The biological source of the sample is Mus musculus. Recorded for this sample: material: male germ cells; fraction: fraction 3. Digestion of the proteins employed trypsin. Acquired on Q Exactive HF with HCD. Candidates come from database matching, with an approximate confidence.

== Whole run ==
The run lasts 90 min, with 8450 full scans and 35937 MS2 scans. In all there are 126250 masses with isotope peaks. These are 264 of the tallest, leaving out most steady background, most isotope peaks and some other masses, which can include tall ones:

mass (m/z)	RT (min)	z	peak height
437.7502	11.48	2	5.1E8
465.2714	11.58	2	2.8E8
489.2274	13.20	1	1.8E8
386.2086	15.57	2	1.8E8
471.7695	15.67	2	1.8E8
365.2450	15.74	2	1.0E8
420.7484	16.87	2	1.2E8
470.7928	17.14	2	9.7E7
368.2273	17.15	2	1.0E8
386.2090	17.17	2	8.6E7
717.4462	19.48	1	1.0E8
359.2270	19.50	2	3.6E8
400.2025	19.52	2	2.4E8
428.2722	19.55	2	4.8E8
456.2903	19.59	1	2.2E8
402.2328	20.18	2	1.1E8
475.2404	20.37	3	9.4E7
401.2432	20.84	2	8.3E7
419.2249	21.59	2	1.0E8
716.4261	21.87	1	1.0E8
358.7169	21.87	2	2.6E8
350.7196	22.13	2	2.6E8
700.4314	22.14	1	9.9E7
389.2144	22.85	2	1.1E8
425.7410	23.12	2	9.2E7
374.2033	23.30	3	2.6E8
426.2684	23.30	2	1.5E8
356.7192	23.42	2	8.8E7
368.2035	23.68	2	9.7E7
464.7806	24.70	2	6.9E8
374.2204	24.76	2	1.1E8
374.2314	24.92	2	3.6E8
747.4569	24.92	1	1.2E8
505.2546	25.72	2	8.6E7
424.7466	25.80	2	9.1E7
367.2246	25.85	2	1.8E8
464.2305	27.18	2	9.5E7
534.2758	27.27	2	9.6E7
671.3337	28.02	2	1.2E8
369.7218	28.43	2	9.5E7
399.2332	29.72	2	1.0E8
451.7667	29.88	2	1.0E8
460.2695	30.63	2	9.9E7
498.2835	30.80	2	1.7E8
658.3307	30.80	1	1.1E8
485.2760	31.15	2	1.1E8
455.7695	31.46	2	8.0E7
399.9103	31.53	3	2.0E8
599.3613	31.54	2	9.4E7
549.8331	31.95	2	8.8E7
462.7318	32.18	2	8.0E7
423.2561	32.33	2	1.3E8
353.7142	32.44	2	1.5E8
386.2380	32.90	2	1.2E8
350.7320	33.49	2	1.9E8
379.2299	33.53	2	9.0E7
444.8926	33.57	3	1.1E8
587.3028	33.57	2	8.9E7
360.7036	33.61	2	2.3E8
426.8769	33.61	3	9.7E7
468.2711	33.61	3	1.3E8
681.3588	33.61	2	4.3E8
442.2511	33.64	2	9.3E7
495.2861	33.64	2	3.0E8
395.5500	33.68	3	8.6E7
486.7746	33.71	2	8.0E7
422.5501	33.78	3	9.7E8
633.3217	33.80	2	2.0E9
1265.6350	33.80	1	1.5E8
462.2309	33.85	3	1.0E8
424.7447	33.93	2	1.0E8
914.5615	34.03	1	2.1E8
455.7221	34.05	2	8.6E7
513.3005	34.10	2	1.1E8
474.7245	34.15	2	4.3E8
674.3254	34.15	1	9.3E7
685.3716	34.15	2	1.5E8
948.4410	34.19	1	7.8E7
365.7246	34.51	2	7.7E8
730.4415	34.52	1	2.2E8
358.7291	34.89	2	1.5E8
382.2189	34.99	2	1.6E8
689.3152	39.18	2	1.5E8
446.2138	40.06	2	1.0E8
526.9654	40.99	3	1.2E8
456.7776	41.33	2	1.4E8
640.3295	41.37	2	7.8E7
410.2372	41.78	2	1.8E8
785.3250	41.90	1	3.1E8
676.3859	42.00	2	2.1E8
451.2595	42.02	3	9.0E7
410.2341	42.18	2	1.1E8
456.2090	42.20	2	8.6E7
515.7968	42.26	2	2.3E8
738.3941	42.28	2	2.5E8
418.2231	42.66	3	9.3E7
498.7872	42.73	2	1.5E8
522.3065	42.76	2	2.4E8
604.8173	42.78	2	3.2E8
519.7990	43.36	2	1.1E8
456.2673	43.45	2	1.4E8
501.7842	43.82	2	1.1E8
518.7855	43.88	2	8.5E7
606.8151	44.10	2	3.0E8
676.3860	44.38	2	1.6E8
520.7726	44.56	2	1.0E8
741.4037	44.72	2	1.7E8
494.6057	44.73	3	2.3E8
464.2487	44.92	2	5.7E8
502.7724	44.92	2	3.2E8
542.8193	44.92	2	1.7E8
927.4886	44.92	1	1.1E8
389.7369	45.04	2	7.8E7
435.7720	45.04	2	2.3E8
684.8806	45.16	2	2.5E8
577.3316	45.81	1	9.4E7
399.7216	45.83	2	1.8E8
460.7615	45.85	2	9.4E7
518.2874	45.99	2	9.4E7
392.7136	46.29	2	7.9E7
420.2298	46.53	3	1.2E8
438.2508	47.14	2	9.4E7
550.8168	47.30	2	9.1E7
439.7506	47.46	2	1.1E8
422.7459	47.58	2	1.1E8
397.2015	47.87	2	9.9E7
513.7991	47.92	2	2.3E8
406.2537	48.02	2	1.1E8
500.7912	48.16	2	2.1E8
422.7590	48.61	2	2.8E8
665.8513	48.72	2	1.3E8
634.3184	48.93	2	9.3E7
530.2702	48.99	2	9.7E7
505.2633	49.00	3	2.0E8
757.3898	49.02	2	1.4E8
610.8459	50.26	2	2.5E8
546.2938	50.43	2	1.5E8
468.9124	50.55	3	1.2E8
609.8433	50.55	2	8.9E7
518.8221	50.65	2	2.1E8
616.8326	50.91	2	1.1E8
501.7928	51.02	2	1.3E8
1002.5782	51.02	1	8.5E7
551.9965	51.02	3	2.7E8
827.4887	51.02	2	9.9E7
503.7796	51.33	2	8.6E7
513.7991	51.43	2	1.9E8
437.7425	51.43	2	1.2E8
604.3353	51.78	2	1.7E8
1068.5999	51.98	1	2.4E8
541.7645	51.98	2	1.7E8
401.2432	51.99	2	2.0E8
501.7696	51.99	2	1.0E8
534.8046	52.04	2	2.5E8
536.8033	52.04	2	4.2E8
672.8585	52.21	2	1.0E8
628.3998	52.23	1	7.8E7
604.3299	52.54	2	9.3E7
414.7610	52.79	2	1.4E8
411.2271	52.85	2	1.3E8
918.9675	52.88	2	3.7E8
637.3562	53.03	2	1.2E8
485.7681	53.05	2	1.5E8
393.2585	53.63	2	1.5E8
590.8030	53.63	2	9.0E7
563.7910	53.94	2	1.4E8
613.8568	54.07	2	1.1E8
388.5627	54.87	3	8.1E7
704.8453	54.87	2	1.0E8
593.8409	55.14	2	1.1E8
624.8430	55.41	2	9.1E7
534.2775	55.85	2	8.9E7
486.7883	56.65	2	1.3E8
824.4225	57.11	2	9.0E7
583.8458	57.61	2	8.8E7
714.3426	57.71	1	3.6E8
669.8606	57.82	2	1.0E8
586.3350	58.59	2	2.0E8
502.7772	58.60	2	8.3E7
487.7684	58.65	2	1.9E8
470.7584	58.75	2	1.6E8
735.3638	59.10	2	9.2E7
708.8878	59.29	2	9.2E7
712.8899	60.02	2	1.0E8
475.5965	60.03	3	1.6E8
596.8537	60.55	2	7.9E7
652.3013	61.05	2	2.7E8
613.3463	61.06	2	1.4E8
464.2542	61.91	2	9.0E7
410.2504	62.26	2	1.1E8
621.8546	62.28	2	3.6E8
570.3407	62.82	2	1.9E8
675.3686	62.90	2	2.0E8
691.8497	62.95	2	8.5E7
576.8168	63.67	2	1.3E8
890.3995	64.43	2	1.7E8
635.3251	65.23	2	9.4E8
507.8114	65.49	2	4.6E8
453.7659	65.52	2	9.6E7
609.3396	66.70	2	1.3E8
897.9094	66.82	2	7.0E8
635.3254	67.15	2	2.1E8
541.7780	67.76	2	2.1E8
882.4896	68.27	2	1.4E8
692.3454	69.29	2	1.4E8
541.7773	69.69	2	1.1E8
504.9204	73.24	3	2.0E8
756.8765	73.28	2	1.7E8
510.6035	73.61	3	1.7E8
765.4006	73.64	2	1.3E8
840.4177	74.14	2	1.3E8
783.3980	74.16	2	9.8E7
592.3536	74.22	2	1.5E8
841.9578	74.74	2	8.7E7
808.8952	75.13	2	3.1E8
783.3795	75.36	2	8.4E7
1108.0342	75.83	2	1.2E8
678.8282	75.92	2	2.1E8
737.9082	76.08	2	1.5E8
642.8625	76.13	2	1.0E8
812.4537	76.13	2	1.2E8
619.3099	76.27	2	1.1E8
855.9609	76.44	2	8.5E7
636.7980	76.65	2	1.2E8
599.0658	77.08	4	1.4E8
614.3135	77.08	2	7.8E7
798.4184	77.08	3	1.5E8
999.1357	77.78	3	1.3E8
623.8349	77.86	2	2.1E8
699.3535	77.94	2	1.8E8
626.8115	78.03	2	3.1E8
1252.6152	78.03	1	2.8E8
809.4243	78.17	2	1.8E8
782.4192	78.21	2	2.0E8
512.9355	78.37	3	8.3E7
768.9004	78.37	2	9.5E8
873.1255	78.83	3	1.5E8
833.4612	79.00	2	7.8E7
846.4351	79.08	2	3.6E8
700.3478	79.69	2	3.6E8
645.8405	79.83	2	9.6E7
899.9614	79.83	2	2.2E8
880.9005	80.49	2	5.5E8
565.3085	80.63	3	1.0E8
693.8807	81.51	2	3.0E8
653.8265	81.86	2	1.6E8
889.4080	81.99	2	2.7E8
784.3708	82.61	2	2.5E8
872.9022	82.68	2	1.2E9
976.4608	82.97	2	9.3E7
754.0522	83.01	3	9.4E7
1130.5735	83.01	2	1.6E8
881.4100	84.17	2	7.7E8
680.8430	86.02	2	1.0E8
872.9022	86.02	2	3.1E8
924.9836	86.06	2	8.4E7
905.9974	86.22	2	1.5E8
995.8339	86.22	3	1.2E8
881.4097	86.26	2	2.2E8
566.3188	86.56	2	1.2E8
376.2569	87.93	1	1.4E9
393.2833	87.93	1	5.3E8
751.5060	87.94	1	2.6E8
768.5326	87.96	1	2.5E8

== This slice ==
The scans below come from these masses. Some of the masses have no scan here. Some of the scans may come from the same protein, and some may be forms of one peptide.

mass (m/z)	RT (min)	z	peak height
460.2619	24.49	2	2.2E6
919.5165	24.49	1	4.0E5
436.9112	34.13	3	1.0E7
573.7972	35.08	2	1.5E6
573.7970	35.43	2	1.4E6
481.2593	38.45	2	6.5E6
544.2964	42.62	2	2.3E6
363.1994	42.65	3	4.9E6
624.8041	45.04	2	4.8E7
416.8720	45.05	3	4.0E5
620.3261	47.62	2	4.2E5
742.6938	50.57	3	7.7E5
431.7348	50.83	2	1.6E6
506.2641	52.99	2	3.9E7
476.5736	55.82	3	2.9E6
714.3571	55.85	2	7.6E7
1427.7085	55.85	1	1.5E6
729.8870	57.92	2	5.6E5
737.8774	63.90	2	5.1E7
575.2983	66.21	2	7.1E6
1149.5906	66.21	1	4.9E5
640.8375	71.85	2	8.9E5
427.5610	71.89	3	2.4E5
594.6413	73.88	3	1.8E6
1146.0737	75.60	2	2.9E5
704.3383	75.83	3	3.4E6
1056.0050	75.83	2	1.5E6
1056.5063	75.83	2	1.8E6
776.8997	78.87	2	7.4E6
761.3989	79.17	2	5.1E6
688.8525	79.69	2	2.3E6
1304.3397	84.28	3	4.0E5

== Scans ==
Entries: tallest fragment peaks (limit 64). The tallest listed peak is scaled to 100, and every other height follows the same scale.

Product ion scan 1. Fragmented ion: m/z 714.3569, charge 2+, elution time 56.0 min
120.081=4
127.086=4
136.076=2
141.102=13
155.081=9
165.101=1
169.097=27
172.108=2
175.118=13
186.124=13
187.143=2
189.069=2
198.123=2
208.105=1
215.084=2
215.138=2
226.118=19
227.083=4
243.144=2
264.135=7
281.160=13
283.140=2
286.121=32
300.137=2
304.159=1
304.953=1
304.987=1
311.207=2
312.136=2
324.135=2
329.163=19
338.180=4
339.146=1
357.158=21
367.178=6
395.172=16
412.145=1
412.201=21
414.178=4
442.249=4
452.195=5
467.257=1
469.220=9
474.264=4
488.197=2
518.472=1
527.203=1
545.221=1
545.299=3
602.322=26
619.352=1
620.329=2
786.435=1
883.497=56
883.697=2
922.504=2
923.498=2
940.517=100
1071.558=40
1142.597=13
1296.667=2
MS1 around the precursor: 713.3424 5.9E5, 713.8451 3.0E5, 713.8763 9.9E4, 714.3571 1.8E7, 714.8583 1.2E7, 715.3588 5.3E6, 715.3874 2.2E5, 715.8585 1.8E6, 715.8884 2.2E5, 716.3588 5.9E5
Possible identities:
- MGPAMGPALGAGIER | secure, 99%
From: Heterogeneous nuclear ribonucleoprotein M (Hnrnpm, Q9D0E1)
Assignments: y1 at 175.118; y2 at 304.159; y4 at 474.264; y5 at 545.299; y6 at 602.322; y8 at 786.435; y9 at 883.497; y9^2+ at 442.249; y10 at 940.517; y11 at 1071.558; y12 at 1142.597; y13^2+ at 620.329; y14 at 1296.667; b2 at 189.069; b3 at 286.121; b4 at 357.158; b5 at 488.197; b6 at 545.221; y10-18 at 922.504; y10-17 at 923.498; b4-18 at 339.146; b6-18 at 527.203; a4 at 329.163; int(GP-28) at 127.086; int(PA-28) at 141.102; int(GP) at 155.081; int(PA) at 169.097; int(GPA) at 226.118; int(PAM) at 300.137; int(PALGAG) at 467.257

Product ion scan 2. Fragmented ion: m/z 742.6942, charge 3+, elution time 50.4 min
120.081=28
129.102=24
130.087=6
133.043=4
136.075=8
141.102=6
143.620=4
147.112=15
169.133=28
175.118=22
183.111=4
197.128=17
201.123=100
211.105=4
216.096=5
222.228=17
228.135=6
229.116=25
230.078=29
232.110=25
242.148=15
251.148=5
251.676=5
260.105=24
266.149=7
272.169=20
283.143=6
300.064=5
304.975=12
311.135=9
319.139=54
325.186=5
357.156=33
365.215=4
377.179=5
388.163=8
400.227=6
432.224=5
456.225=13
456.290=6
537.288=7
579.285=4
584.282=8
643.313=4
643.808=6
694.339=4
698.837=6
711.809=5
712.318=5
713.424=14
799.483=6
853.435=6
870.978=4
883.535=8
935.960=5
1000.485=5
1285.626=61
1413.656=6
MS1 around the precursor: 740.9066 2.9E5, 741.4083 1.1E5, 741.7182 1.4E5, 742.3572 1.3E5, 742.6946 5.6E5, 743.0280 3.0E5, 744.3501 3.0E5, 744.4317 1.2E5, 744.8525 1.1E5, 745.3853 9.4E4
Possible identities:
- DIQPVC(+57.02)VQPSTFTSQHQPR as its M+1 isotope | probable, 90%
From: Serine protease 41 (Prss41, Q920S2)
Assignments: y1 at 175.118; y2 at 272.169; y3 at 400.227; y4 at 537.288; y7 at 853.435; y8 at 1000.485; y11 at 1285.626; y11^2+ at 643.313; y12 at 1413.656; b2 at 229.116; y12-17^2+ at 698.837; b2-18 at 211.105; a2 at 201.123; int(QPV) at 325.186; int(PVC(+57.02)) at 357.156; int(C(+57.02)VQ) at 388.163; int(PVC(+57.02)V) at 456.225; int(PVC(+57.02)VQ) at 584.282; F immonium at 120.081; C(cam) immonium at 133.043

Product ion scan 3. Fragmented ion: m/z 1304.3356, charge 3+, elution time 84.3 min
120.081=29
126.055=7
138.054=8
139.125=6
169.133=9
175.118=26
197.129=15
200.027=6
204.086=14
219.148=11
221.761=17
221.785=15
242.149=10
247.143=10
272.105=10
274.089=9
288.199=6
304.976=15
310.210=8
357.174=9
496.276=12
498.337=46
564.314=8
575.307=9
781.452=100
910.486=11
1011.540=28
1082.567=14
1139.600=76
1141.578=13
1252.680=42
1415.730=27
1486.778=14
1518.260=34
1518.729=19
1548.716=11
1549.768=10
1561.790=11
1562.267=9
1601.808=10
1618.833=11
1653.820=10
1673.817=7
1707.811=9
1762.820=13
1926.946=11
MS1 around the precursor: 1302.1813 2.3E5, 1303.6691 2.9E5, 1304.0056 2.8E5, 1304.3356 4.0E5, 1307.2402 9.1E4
Possible identities:
- VFADGLALSPAGGAADRDELPVLADAYLGATEPGEPLLR as its M+3 isotope | probable, 90%
From: Tesmin (Tesmin, Q9WTJ6)
Assignments: y1 at 175.118; y2 at 288.199; y4 at 498.337; y7 at 781.452; y8 at 910.486; y9 at 1011.540; y10 at 1082.567; y11 at 1139.600; y12 at 1252.680; y13 at 1415.730; y14 at 1486.778; y15 at 1601.808; b2 at 247.143; b20 at 1926.946; a2 at 219.148; int(PV-28) at 169.133; int(PV) at 197.129; int(GLA) at 242.149; int(LPV) at 310.210; int(ADGL) at 357.174; int(PVLAD) at 496.276; F immonium at 120.081

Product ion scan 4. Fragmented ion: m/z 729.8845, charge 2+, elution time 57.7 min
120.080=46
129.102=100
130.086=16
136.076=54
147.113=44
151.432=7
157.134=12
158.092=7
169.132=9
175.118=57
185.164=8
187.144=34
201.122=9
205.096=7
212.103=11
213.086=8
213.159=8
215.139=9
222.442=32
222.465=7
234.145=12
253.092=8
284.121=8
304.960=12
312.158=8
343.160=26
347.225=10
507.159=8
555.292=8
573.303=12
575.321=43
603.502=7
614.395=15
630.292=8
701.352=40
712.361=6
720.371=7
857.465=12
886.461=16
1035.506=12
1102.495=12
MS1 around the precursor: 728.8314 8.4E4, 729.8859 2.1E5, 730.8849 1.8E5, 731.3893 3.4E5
Possible identities:
- KMAELPVDPMLSK | probable, 90%
From: Pre-mRNA-splicing factor ATP-dependent RNA helicase DHX16 (Dhx16, Q921Y1)
Assignments: y1 at 147.113; y2 at 234.145; y3 at 347.225; y5 at 575.321; y8 at 886.461; b5 at 573.303; y1-18 at 129.102; y1-17 at 130.086; b5-18 at 555.292

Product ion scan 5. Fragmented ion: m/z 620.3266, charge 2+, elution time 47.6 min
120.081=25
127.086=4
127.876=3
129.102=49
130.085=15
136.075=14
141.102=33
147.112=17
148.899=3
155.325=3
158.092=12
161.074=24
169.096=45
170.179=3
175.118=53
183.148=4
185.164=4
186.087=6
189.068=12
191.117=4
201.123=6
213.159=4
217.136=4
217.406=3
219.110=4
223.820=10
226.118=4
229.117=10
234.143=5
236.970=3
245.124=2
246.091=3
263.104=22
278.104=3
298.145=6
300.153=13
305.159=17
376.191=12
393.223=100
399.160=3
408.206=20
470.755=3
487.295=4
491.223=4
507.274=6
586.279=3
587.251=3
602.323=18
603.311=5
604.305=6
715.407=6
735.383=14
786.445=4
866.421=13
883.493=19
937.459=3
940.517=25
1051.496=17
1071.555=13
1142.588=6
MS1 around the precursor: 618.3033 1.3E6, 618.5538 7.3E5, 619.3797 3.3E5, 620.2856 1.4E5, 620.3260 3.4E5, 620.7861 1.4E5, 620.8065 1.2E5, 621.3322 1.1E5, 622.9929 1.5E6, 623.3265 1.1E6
Compared with scan 1, the neutral mass is about 188.06 Da lighter. Recurring here: scan 1's y1, y6, y8, y9, y10, y11 and y12. Moved by the same mass: scan 1's b4 to 169.096 (b2 here).
Possible identities:
- PAMGPALGAGIER | secure, 99%
From: Heterogeneous nuclear ribonucleoprotein M (Hnrnpm, Q9D0E1)
Assignments: y1 at 175.118; y6 at 602.323; y7 at 715.407; y8 at 786.445; y9 at 883.493; y10 at 940.517; y11 at 1071.555; y12 at 1142.588; b2 at 169.096; y1-17 at 158.092; a2 at 141.102; int(GAG) at 186.087; int(GPA) at 226.118; int(GIE) at 300.153

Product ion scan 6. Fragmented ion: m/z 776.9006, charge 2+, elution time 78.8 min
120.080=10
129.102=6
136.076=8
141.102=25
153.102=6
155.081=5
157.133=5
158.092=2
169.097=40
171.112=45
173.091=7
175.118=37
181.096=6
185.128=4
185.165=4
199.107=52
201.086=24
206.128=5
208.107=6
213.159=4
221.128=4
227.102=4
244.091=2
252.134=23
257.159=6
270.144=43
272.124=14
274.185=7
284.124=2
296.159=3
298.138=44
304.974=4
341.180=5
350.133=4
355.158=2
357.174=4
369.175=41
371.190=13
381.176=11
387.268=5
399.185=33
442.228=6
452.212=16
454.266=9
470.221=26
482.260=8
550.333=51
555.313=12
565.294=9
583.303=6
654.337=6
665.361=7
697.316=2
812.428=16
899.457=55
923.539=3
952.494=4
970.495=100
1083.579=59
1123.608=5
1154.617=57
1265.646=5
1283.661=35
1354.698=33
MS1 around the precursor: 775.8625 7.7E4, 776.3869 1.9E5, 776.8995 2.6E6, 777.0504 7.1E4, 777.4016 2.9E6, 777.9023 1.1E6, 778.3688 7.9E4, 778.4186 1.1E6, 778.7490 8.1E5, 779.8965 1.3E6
Possible identities:
- TPAEALASFDYIVR | secure, 99%
From: Prostaglandin E synthase 2 (Ptges2, Q8BWM0)
Assignments: y1 at 175.118; y2 at 274.185; y3 at 387.268; y4 at 550.333; y5 at 665.361; y6 at 812.428; y7 at 899.457; y8 at 970.495; y9 at 1083.579; y10 at 1154.617; y11 at 1283.661; y12 at 1354.698; b2 at 199.107; b3 at 270.144; b4 at 399.185; b5 at 470.221; b6 at 583.303; b7 at 654.337; y1-17 at 158.092; y2-17 at 257.159; y8-18 at 952.494; y11-18 at 1265.646; b2-18 at 181.096; b3-18 at 252.134; b4-18 at 381.176; b5-18 at 452.212; b6-18 at 565.294; a2 at 171.112; a4 at 371.190; a5 at 442.228; a6 at 555.313; int(PA-28) at 141.102; int(AL-28) at 157.133; int(PA) at 169.097; int(AE-28) at 173.091; int(AL) at 185.128; int(IV-28) at 185.165; int(AE) at 201.086; int(IV) at 213.159; int(AEA) at 272.124; int(PAE) at 298.138; int(SFD) at 350.133; int(PAEA) at 369.175; int(PAEAL) at 482.260; F immonium at 120.080; Y immonium at 136.076

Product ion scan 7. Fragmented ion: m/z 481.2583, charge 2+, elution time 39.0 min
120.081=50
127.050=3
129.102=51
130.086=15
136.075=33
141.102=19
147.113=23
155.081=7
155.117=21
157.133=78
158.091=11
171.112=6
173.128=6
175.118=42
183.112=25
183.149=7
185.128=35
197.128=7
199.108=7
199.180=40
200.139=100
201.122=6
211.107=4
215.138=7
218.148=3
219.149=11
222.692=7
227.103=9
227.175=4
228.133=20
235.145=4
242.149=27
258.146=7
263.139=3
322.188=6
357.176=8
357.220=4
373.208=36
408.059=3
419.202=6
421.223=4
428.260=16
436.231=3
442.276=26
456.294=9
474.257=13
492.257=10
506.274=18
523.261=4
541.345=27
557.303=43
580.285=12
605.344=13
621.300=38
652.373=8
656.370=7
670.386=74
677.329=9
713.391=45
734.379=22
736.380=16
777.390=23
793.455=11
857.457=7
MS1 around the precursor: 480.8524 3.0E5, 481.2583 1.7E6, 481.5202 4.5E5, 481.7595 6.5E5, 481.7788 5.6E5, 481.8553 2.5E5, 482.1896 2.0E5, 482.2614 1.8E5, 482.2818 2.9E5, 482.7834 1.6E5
Possible identities:
- ALGVN(+0.98)AM(+15.99)LR | probable, 85%
- NIELAVM(+15.99)R | outside chance, 5%
More than one peptide fits the precursor and some of the fragments.
From: Cellular retinoic acid-binding protein 1 (Crabp1, P62965)
Assignments under the best match: y1 at 175.118; y4 at 506.274; y5 at 621.300; y7 at 777.390; b2 at 185.128; b3 at 242.149; y1-17 at 158.091; y4-64 at 442.276; y5-64 at 557.303; y6-64 at 656.370; y7-64 at 713.391; a2 at 157.133

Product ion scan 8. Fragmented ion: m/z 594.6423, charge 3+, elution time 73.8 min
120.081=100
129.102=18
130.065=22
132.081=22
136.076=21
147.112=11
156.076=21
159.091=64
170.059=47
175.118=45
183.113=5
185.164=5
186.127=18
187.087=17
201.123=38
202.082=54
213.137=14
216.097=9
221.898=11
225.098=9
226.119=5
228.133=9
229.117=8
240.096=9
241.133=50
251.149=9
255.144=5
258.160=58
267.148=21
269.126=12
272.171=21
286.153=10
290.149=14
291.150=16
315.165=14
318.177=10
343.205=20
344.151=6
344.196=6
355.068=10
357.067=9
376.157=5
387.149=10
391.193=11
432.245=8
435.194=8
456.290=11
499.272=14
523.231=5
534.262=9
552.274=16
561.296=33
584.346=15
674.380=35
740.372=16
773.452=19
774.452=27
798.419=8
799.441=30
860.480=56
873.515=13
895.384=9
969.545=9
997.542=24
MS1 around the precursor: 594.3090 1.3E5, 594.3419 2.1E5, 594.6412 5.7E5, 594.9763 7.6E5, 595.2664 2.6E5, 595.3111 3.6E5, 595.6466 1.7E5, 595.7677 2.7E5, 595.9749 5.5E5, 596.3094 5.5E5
Possible identities:
- WVQEELHSVLGLSER | secure, 99%
From: Pre-mRNA-splicing factor ATP-dependent RNA helicase DHX16 (Dhx16, Q921Y1)
Assignments: y1 at 175.118; y3 at 391.193; y5 at 561.296; y6 at 674.380; y7 at 773.452; y8 at 860.480; y9 at 997.542; y9^2+ at 499.272; y14^2+ at 798.419; b2 at 286.153; y13-17^2+ at 740.372; a2 at 258.160; int(QEE) at 387.149; W immonium at 159.091

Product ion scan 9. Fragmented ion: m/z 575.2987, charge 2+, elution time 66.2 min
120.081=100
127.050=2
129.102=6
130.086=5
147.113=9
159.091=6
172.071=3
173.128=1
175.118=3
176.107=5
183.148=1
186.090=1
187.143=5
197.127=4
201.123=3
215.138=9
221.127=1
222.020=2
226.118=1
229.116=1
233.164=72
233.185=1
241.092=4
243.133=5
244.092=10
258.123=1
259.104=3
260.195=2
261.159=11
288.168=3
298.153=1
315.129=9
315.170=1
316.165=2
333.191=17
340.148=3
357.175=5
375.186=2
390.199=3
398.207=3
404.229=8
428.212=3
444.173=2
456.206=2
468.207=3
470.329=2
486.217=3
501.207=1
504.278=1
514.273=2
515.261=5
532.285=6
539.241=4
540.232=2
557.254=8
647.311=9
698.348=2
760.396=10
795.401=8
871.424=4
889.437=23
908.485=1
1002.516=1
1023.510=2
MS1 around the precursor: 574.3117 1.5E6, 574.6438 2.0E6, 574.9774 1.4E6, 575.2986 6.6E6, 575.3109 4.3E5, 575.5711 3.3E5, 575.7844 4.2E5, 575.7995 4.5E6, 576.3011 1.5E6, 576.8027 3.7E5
Possible identities:
- FIEIDQAWK | secure, 99%
From: DnaJ homolog subfamily C member 24 (Dnajc24, Q91ZF0)
Assignments: y1 at 147.113; y2 at 333.191; y3 at 404.229; y4 at 532.285; y5 at 647.311; y6 at 760.396; y7 at 889.437; y8 at 1002.516; b2 at 261.159; b3 at 390.199; y1-18 at 129.102; y1-17 at 130.086; y2-17 at 316.165; y4-18 at 514.273; y4-17 at 515.261; y7-18 at 871.424; a2 at 233.164; int(ID-28) at 201.123; int(IE-28) at 215.138; int(ID) at 229.116; int(IE) at 243.133; int(DQ) at 244.092; int(AW) at 258.123; int(DQA) at 315.129; int(IDQ) at 357.175; int(IDQA) at 428.212; int(EIDQ) at 486.217; int(DQAW) at 501.207; F immonium at 120.081; W immonium at 159.091

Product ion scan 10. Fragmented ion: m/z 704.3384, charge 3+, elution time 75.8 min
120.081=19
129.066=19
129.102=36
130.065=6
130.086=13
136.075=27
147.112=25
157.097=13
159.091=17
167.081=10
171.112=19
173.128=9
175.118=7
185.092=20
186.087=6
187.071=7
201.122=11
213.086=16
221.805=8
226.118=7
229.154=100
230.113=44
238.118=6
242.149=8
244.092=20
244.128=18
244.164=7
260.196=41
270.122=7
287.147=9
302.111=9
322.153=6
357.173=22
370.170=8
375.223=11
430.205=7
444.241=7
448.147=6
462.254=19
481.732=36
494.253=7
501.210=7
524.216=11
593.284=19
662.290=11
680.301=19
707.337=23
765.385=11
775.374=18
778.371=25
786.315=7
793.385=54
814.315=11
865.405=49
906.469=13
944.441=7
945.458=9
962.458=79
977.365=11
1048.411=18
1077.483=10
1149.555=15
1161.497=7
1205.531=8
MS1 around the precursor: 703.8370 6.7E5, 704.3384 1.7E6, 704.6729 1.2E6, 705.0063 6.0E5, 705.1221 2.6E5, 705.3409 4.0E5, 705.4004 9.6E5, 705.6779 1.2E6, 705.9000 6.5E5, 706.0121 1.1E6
Possible identities:
- KDWYSILGADPSANMSDLK | secure, 99%
From: DnaJ homolog subfamily C member 24 (Dnajc24, Q91ZF0)
Assignments: y1 at 147.112; y2 at 260.196; y3 at 375.223; y4 at 462.254; y6 at 707.337; y7 at 778.371; y8 at 865.405; y9 at 962.458; y9^2+ at 481.732; y10 at 1077.483; y12 at 1205.531; b2 at 244.128; b3 at 430.205; b5 at 680.301; b6 at 793.385; b7 at 906.469; b10 at 1149.555; y1-18 at 129.102; y1-17 at 130.086; y4-18 at 444.241; y9-18 at 944.441; b2-18 at 226.118; b5-18 at 662.290; b6-18 at 775.374; a6 at 765.385; int(GA) at 129.066; int(PS-28) at 157.097; int(PS-18) at 167.081; int(LG) at 171.112; int(SI-28) at 173.128; int(PS) at 185.092; int(AN) at 186.087; int(AD) at 187.071; int(SI) at 201.122; int(DP) at 213.086; int(LGA) at 242.149; int(GAD) at 244.092; int(DW) at 302.111; int(LGAD) at 357.173; int(PSAN) at 370.170; int(NMSD) at 448.147; int(PSANM) at 501.210; Y immonium at 136.075; W immonium at 159.091

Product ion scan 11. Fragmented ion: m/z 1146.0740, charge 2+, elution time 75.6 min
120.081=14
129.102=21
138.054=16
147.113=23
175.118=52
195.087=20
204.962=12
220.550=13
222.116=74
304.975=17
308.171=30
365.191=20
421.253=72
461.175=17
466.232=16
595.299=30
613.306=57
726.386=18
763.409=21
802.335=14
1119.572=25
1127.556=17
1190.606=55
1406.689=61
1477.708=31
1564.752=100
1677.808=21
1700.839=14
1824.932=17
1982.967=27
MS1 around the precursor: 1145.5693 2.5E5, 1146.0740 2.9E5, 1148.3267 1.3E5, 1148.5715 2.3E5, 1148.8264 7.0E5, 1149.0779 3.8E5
Possible identities:
- IGHGTFLSASEAGALDQVDFVR as its M+1 isotope | secure, 99%
From: N6-Methyl-AMP deaminase (Mapda, Q80SY6)
Assignments: y1 at 175.118; y3 at 421.253; y6 at 763.409; y10 at 1119.572; y11 at 1190.606; y13 at 1406.689; y14 at 1477.708; y15 at 1564.752; y19 at 1982.967; b3 at 308.171; b4 at 365.191; b5 at 466.232; b6 at 613.306; b7 at 726.386; b6-18 at 595.299; int(GH) at 195.087; F immonium at 120.081

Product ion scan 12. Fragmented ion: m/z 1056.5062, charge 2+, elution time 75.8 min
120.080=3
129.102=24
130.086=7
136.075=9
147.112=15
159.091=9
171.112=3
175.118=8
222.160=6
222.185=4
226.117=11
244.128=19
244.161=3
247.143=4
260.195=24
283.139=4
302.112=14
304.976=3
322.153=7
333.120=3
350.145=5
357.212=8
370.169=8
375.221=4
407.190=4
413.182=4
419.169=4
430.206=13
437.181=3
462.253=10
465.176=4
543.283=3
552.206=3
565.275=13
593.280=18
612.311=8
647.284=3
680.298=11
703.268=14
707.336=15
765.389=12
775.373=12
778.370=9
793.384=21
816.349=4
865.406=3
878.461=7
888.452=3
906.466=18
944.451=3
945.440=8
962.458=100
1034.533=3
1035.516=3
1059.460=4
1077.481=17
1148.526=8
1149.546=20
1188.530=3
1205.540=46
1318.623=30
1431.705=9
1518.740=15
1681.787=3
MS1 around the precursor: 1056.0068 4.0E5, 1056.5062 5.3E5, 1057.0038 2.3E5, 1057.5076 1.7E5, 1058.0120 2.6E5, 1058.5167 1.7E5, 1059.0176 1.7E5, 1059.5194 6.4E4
Possible identities:
- KDWYSILGADPSANMSDLK as its M+1 isotope | secure, 99%
From: DnaJ homolog subfamily C member 24 (Dnajc24, Q91ZF0)
Assignments: y1 at 147.112; y2 at 260.195; y3 at 375.221; y4 at 462.253; y6 at 707.336; y7 at 778.370; y8 at 865.406; y9 at 962.458; y10 at 1077.481; y11 at 1148.526; y12 at 1205.540; y13 at 1318.623; y14 at 1431.705; y16 at 1681.787; b2 at 244.128; b3 at 430.206; b5 at 680.298; b6 at 793.384; b7 at 906.466; b9 at 1034.533; b10 at 1149.546; y1-18 at 129.102; y1-17 at 130.086; y3-18 at 357.212; y9-18 at 944.451; b2-18 at 226.117; b3-17 at 413.182; b6-18 at 775.373; b7-18 at 888.452; a6 at 765.389; int(LG) at 171.112; int(DW) at 302.112; int(WY-28) at 322.153; int(NMS) at 333.120; int(WY) at 350.145; int(PSAN) at 370.169; int(WYS-18) at 419.169; int(WYS) at 437.181; int(DWY) at 465.176; int(DWYS) at 552.206; Y immonium at 136.075; W immonium at 159.091

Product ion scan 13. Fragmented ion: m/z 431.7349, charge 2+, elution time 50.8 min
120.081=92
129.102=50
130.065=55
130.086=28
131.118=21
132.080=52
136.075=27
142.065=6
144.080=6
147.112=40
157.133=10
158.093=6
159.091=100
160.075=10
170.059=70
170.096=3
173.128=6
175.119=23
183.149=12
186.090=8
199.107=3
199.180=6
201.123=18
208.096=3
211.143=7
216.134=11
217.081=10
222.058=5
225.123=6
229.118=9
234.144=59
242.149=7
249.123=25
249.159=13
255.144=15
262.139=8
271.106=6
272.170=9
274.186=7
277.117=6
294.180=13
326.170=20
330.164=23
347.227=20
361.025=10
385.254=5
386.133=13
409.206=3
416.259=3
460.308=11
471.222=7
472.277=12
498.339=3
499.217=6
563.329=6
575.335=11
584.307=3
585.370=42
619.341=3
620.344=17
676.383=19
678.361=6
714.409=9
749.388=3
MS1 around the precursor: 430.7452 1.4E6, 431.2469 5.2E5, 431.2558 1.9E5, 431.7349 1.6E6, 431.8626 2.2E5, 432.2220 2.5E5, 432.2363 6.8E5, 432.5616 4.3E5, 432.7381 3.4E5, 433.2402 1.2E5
Possible identities:
- WTDLLSK | secure, 99%
From: Microtubule-actin cross-linking factor 1, isoforms 1/2/3/4 (Macf1, Q9QXZ0)
Assignments: y1 at 147.112; y2 at 234.144; y3 at 347.227; y4 at 460.308; y5 at 575.335; y6 at 676.383; y1-18 at 129.102; y1-17 at 130.086; y2-18 at 216.134; int(TDL) at 330.164; W immonium at 159.091

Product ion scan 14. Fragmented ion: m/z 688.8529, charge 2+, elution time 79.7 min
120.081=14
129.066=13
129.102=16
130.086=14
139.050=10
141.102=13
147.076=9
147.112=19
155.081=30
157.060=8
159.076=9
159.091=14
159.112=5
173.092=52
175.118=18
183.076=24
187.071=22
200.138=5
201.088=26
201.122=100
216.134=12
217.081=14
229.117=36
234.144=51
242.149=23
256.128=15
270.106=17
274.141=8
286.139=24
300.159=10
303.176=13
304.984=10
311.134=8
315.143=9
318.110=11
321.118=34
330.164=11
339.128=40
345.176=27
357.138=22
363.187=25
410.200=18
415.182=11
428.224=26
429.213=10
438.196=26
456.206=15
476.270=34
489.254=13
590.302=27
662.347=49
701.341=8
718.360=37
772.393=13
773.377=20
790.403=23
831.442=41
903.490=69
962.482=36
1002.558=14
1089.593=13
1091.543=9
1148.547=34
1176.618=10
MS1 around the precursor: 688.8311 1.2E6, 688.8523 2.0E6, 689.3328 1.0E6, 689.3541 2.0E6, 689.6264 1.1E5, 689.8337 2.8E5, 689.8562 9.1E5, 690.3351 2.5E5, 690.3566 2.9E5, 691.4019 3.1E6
Possible identities:
- EASSVLQWLESK | secure, 99%
From: Microtubule-actin cross-linking factor 1, isoforms 1/2/3/4 (Macf1, Q9QXZ0)
Assignments: y1 at 147.112; y2 at 234.144; y3 at 363.187; y4 at 476.270; y5 at 662.347; y6 at 790.403; y7 at 903.490; y8 at 1002.558; y9 at 1089.593; y10 at 1176.618; b2 at 201.088; y1-18 at 129.102; y1-17 at 130.086; y2-18 at 216.134; y3-18 at 345.176; y6-18 at 772.393; y6-17 at 773.377; b2-18 at 183.076; b3-18 at 270.106; b4-18 at 357.138; b5-18 at 456.206; a2 at 173.092; int(AS) at 159.076; int(ES) at 217.081; int(LQ) at 242.149; int(SSV-18) at 256.128; int(SSV) at 274.141; int(QW) at 315.143; int(LES) at 330.164; int(WLE) at 429.213; W immonium at 159.091
Looks chimeric with: DLGEMLQTWGAR, 2+, precursor 688.83. Ions: y1 at 175.118; b2 at 229.117; b3 at 286.139; y3 at 303.176; b4 at 415.182; y4 at 489.254; y5 at 590.302; y6 at 718.360; y7 at 831.442; y8 at 962.482; y10 at 1148.547

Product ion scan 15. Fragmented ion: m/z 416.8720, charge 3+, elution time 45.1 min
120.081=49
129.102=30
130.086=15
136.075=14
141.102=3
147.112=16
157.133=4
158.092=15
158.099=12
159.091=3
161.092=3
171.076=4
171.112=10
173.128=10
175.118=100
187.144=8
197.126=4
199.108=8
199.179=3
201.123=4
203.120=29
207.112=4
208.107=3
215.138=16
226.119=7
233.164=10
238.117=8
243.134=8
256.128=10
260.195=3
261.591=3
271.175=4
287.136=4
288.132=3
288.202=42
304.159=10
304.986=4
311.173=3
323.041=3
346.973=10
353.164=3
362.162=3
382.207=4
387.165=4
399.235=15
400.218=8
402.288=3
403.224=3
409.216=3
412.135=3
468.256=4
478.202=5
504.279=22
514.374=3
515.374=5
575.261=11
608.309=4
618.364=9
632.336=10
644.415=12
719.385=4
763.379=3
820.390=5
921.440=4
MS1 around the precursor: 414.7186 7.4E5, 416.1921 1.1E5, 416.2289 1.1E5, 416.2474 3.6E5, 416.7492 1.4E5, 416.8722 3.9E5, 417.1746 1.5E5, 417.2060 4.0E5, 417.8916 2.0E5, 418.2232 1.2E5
Possible identities:
- MVPTGMGASLER | secure, 99%
From: Heterogeneous nuclear ribonucleoprotein M (Hnrnpm, Q9D0E1)
Assignments: y1 at 175.118; y2 at 304.159; y4 at 504.279; y6 at 632.336; y7 at 763.379; y8 at 820.390; y9 at 921.440; y1-17 at 158.092; y2-17 at 287.136; y3-18 at 399.235; y3-17 at 400.218; a2 at 203.120; int(PTG-18) at 238.117; int(PTG) at 256.128; int(PTGM) at 387.165

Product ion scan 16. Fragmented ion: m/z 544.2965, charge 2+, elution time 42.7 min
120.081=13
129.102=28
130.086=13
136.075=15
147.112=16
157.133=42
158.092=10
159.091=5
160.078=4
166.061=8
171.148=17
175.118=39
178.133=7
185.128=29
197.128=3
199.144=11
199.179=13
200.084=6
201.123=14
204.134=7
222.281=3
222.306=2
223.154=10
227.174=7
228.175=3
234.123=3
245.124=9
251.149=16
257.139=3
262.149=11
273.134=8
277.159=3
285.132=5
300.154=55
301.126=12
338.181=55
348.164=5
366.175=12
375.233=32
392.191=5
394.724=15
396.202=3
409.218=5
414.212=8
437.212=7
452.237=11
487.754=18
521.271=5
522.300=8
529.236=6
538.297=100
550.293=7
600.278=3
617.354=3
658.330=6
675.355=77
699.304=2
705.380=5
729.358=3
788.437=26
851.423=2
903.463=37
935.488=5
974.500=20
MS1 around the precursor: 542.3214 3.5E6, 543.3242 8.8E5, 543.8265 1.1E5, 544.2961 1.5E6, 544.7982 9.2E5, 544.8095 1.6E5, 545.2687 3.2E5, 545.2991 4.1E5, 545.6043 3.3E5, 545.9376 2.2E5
Possible identities:
- LADLHYLSR | secure, 99%
From: Receptor-interacting serine/threonine-protein kinase 2 (Ripk2, P58801)
Assignments: y1 at 175.118; y2 at 262.149; y3 at 375.233; y4 at 538.297; y5 at 675.355; y5^2+ at 338.181; y6 at 788.437; y6^2+ at 394.724; y7 at 903.463; y7^2+ at 452.237; y8 at 974.500; y8^2+ at 487.754; b2 at 185.128; b3 at 300.154; b5 at 550.293; y1-17 at 158.092; y2-17 at 245.124; y4-17 at 521.271; y5-17 at 658.330; a2 at 157.133; a5 at 522.300; int(LS) at 201.123; int(LH-28) at 223.154; int(LH) at 251.149; int(HY-28) at 273.134; int(HY) at 301.126; int(DLH) at 366.175; int(LHY) at 414.212; int(ADLH) at 437.212; int(DLHY) at 529.236; Y immonium at 136.075

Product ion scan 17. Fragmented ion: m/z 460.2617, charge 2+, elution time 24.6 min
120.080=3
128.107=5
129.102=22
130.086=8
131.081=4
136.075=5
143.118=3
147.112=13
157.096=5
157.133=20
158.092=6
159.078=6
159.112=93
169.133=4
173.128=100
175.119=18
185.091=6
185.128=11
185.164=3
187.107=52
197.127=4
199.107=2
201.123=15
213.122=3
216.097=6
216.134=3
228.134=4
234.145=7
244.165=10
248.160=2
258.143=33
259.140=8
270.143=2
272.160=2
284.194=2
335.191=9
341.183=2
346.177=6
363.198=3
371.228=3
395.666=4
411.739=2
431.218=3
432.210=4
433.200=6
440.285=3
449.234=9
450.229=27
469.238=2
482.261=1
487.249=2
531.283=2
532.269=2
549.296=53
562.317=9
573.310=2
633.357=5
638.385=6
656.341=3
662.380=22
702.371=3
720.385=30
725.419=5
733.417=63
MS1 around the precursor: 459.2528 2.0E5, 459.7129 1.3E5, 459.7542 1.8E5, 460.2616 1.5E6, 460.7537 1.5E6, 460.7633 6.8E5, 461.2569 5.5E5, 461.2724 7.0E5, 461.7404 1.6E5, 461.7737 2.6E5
Possible identities:
- SVAIVSSTR | secure, 99%
From: Neuralized-like protein 4 (Neurl4, Q5NCX5)
Assignments: y1 at 175.119; y3 at 363.198; y4 at 450.229; y5 at 549.296; y6 at 662.380; y7 at 733.417; b2 at 187.107; b3 at 258.143; b4 at 371.228; y1-17 at 158.092; y2-17 at 259.140; y4-17 at 433.200; y5-18 at 531.283; y5-17 at 532.269; a2 at 159.112; int(AI-28) at 157.133; int(AI) at 185.128; int(VAI) at 284.194

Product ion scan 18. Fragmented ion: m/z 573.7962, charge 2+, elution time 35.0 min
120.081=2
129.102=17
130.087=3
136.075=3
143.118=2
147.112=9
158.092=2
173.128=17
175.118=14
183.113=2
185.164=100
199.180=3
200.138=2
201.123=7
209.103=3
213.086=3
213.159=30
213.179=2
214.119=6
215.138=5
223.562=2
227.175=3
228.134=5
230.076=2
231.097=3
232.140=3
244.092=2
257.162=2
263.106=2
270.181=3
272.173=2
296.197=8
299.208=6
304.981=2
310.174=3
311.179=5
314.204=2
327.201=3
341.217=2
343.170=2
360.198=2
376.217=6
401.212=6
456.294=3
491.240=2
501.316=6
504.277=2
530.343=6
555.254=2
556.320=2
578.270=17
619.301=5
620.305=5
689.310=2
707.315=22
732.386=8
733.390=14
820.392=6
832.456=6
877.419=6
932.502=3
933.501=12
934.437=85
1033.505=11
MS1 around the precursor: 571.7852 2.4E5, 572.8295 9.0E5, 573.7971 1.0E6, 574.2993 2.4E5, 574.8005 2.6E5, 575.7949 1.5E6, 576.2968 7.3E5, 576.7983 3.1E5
Possible identities:
- IVGGIESMQGR | secure, 99%
From: Serine protease 41 (Prss41, Q920S2)
Assignments: y1 at 175.118; y2 at 232.140; y3 at 360.198; y4 at 491.240; y5 at 578.270; y6 at 707.315; y7 at 820.392; y8 at 877.419; y9 at 934.437; y10 at 1033.505; b2 at 213.159; b3 at 270.181; b4 at 327.201; y1-17 at 158.092; y3-17 at 343.170; a2 at 185.164; a4 at 299.208; int(VGG) at 214.119; int(GGI) at 228.134

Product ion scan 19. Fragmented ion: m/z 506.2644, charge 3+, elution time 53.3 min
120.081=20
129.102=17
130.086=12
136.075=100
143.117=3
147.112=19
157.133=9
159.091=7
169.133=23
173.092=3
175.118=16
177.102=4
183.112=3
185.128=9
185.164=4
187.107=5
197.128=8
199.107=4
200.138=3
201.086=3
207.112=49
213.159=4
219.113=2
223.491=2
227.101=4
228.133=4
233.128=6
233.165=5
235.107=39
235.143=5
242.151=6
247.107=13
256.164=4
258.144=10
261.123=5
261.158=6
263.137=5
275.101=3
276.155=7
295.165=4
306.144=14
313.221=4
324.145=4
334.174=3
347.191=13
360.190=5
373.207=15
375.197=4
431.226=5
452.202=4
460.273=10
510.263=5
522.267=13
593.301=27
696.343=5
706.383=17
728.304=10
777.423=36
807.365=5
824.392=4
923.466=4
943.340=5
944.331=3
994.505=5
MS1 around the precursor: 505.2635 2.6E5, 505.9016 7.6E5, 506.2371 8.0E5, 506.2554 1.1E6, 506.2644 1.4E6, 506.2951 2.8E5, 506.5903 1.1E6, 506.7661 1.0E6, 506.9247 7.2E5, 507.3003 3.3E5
Possible identities: unidentified

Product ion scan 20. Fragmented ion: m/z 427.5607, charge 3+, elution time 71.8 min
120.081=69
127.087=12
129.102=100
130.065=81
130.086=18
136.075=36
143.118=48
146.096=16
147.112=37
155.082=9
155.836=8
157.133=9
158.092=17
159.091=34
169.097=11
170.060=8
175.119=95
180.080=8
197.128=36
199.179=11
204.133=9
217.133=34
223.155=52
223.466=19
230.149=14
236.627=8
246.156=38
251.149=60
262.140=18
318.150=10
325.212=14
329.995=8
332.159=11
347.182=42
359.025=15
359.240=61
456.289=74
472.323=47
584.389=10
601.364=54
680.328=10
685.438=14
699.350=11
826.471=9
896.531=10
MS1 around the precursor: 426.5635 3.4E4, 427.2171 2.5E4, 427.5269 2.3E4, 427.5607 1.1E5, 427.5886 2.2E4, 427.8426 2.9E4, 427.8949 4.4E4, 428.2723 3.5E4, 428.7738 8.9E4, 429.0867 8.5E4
Possible identities:
- HINWEELLAR | secure, 99%
From: Ribosomal protein S6 kinase beta-1 (Rps6kb1, Q8BSK8)
Assignments: y1 at 175.119; y2 at 246.156; y3 at 359.240; y4 at 472.323; y5 at 601.364; b2 at 251.149; y1-17 at 158.092; b3-18 at 347.182; a2 at 223.155; W immonium at 159.091

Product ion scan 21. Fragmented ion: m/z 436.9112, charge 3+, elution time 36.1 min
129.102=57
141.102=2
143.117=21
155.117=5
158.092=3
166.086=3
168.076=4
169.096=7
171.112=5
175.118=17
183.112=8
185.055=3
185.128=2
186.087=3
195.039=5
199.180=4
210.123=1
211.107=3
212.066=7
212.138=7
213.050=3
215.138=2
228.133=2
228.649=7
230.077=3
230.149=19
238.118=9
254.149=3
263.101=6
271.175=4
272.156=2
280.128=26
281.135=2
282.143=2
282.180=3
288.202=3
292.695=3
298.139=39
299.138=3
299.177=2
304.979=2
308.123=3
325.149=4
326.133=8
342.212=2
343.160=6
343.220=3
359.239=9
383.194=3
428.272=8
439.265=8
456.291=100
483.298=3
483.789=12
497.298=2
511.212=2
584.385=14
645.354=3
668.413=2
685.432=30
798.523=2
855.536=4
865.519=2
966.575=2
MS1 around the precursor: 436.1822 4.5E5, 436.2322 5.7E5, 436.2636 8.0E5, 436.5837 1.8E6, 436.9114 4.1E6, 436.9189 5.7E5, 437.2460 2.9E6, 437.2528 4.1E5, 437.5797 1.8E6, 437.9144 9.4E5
Possible identities: unidentified

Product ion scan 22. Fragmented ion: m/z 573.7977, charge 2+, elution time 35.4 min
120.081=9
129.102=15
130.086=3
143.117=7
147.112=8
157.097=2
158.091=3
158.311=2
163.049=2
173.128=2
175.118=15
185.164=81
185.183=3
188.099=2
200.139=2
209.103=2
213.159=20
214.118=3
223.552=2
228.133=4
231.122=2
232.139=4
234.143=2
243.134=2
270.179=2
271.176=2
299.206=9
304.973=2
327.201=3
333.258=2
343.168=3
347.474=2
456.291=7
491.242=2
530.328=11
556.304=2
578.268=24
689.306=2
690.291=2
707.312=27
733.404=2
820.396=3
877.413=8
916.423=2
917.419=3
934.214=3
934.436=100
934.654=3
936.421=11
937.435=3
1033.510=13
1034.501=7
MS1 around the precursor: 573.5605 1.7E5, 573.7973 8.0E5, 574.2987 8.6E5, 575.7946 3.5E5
Same precursor as scan 18 and at about the same time. The peaks in common include that scan's y2, y4, y5, y6, y7, y8, y9 and y10.
Possible identities:
- IVGGIESMQGR | secure, 99%
From: Serine protease 41 (Prss41, Q920S2)
Assignments: y1 at 175.118; y2 at 232.139; y4 at 491.242; y5 at 578.268; y6 at 707.312; y7 at 820.396; y8 at 877.413; y9 at 934.436; y10 at 1033.510; b2 at 213.159; b3 at 270.179; b4 at 327.201; y1-17 at 158.091; y3-17 at 343.168; y6-18 at 689.306; y6-17 at 690.291; y9-18 at 916.423; y9-17 at 917.419; a2 at 185.164; a4 at 299.206; int(VG-28) at 129.102; int(VG) at 157.097; int(VGG) at 214.118; int(GGI) at 228.133; int(IE) at 243.134

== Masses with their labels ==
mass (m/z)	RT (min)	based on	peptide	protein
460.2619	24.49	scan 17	SVAIVSSTR	Neurl4
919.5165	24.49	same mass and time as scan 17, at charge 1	SVAIVSSTR	Neurl4
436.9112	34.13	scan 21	unknown	-
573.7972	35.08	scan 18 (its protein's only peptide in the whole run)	IVGGIESMQGR	Prss41 (rests on one peptide)
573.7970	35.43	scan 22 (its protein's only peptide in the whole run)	IVGGIESMQGR	Prss41 (rests on one peptide)
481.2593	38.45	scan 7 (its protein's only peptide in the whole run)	ALGVN(+0.98)AM(+15.99)LR	Crabp1 (rests on one peptide)
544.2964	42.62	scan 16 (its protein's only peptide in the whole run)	LADLHYLSR	Ripk2 (rests on one peptide)
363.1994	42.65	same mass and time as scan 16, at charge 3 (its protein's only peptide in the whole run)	LADLHYLSR	Ripk2 (rests on one peptide)
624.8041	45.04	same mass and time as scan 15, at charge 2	MVPTGMGASLER	Hnrnpm
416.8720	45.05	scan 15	MVPTGMGASLER	Hnrnpm
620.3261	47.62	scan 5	PAMGPALGAGIER	Hnrnpm
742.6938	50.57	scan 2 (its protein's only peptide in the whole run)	DIQPVC(+57.02)VQPSTFTSQHQPR as its M+1 isotope	Prss41 (rests on one peptide)
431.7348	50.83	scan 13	WTDLLSK	Macf1
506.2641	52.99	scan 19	unknown	-
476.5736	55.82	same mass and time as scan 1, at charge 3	MGPAMGPALGAGIER	Hnrnpm
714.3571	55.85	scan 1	MGPAMGPALGAGIER	Hnrnpm
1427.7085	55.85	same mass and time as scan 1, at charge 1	MGPAMGPALGAGIER	Hnrnpm
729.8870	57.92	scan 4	KMAELPVDPMLSK	Dhx16
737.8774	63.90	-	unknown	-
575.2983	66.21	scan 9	FIEIDQAWK	Dnajc24
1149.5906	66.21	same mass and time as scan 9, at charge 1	FIEIDQAWK	Dnajc24
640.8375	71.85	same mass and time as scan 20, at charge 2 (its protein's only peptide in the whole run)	HINWEELLAR	Rps6kb1 (rests on one peptide)
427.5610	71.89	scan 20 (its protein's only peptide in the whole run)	HINWEELLAR	Rps6kb1 (rests on one peptide)
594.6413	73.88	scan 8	WVQEELHSVLGLSER	Dhx16
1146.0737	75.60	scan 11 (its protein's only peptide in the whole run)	IGHGTFLSASEAGALDQVDFVR as its M+1 isotope	Mapda (rests on one peptide)
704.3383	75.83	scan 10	KDWYSILGADPSANMSDLK	Dnajc24
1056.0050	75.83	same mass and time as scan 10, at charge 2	KDWYSILGADPSANMSDLK	Dnajc24
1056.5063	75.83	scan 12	KDWYSILGADPSANMSDLK as its M+1 isotope	Dnajc24
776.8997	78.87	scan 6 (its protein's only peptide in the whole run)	TPAEALASFDYIVR	Ptges2 (rests on one peptide)
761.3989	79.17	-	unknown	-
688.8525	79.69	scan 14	EASSVLQWLESK	Macf1
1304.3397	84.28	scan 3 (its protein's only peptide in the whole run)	VFADGLALSPAGGAADRDELPVLADAYLGATEPGEPLLR as its M+3 isotope	Tesmin (rests on one peptide)

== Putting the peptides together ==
- Scans 1, 5 and 15: 3 peptides of Heterogeneous nuclear ribonucleoprotein M (Hnrnpm, Q9D0E1). These scans cover residues 531-542 and 591-605 of its 729 residues.
- Scans 2, 18 and 22: 2 peptides of Serine protease 41 (Prss41, Q920S2). These scans cover residues 53-63 and 159-177 of its 322 residues.
- Scans 4 and 8: 2 peptides of Pre-mRNA-splicing factor ATP-dependent RNA helicase DHX16 (Dhx16, Q921Y1). These scans cover residues 10-24 and 817-829 of its 1044 residues.
- Scans 9, 10 and 12: 2 peptides of DnaJ homolog subfamily C member 24 (Dnajc24, Q91ZF0). These scans cover residues 9-27 and 58-66 of its 148 residues.
- Scans 13 and 14: 2 peptides of Microtubule-actin cross-linking factor 1, isoforms 1/2/3/4 (Macf1, Q9QXZ0). These scans cover residues 4435-4446 and 5393-5399 of its 7354 residues.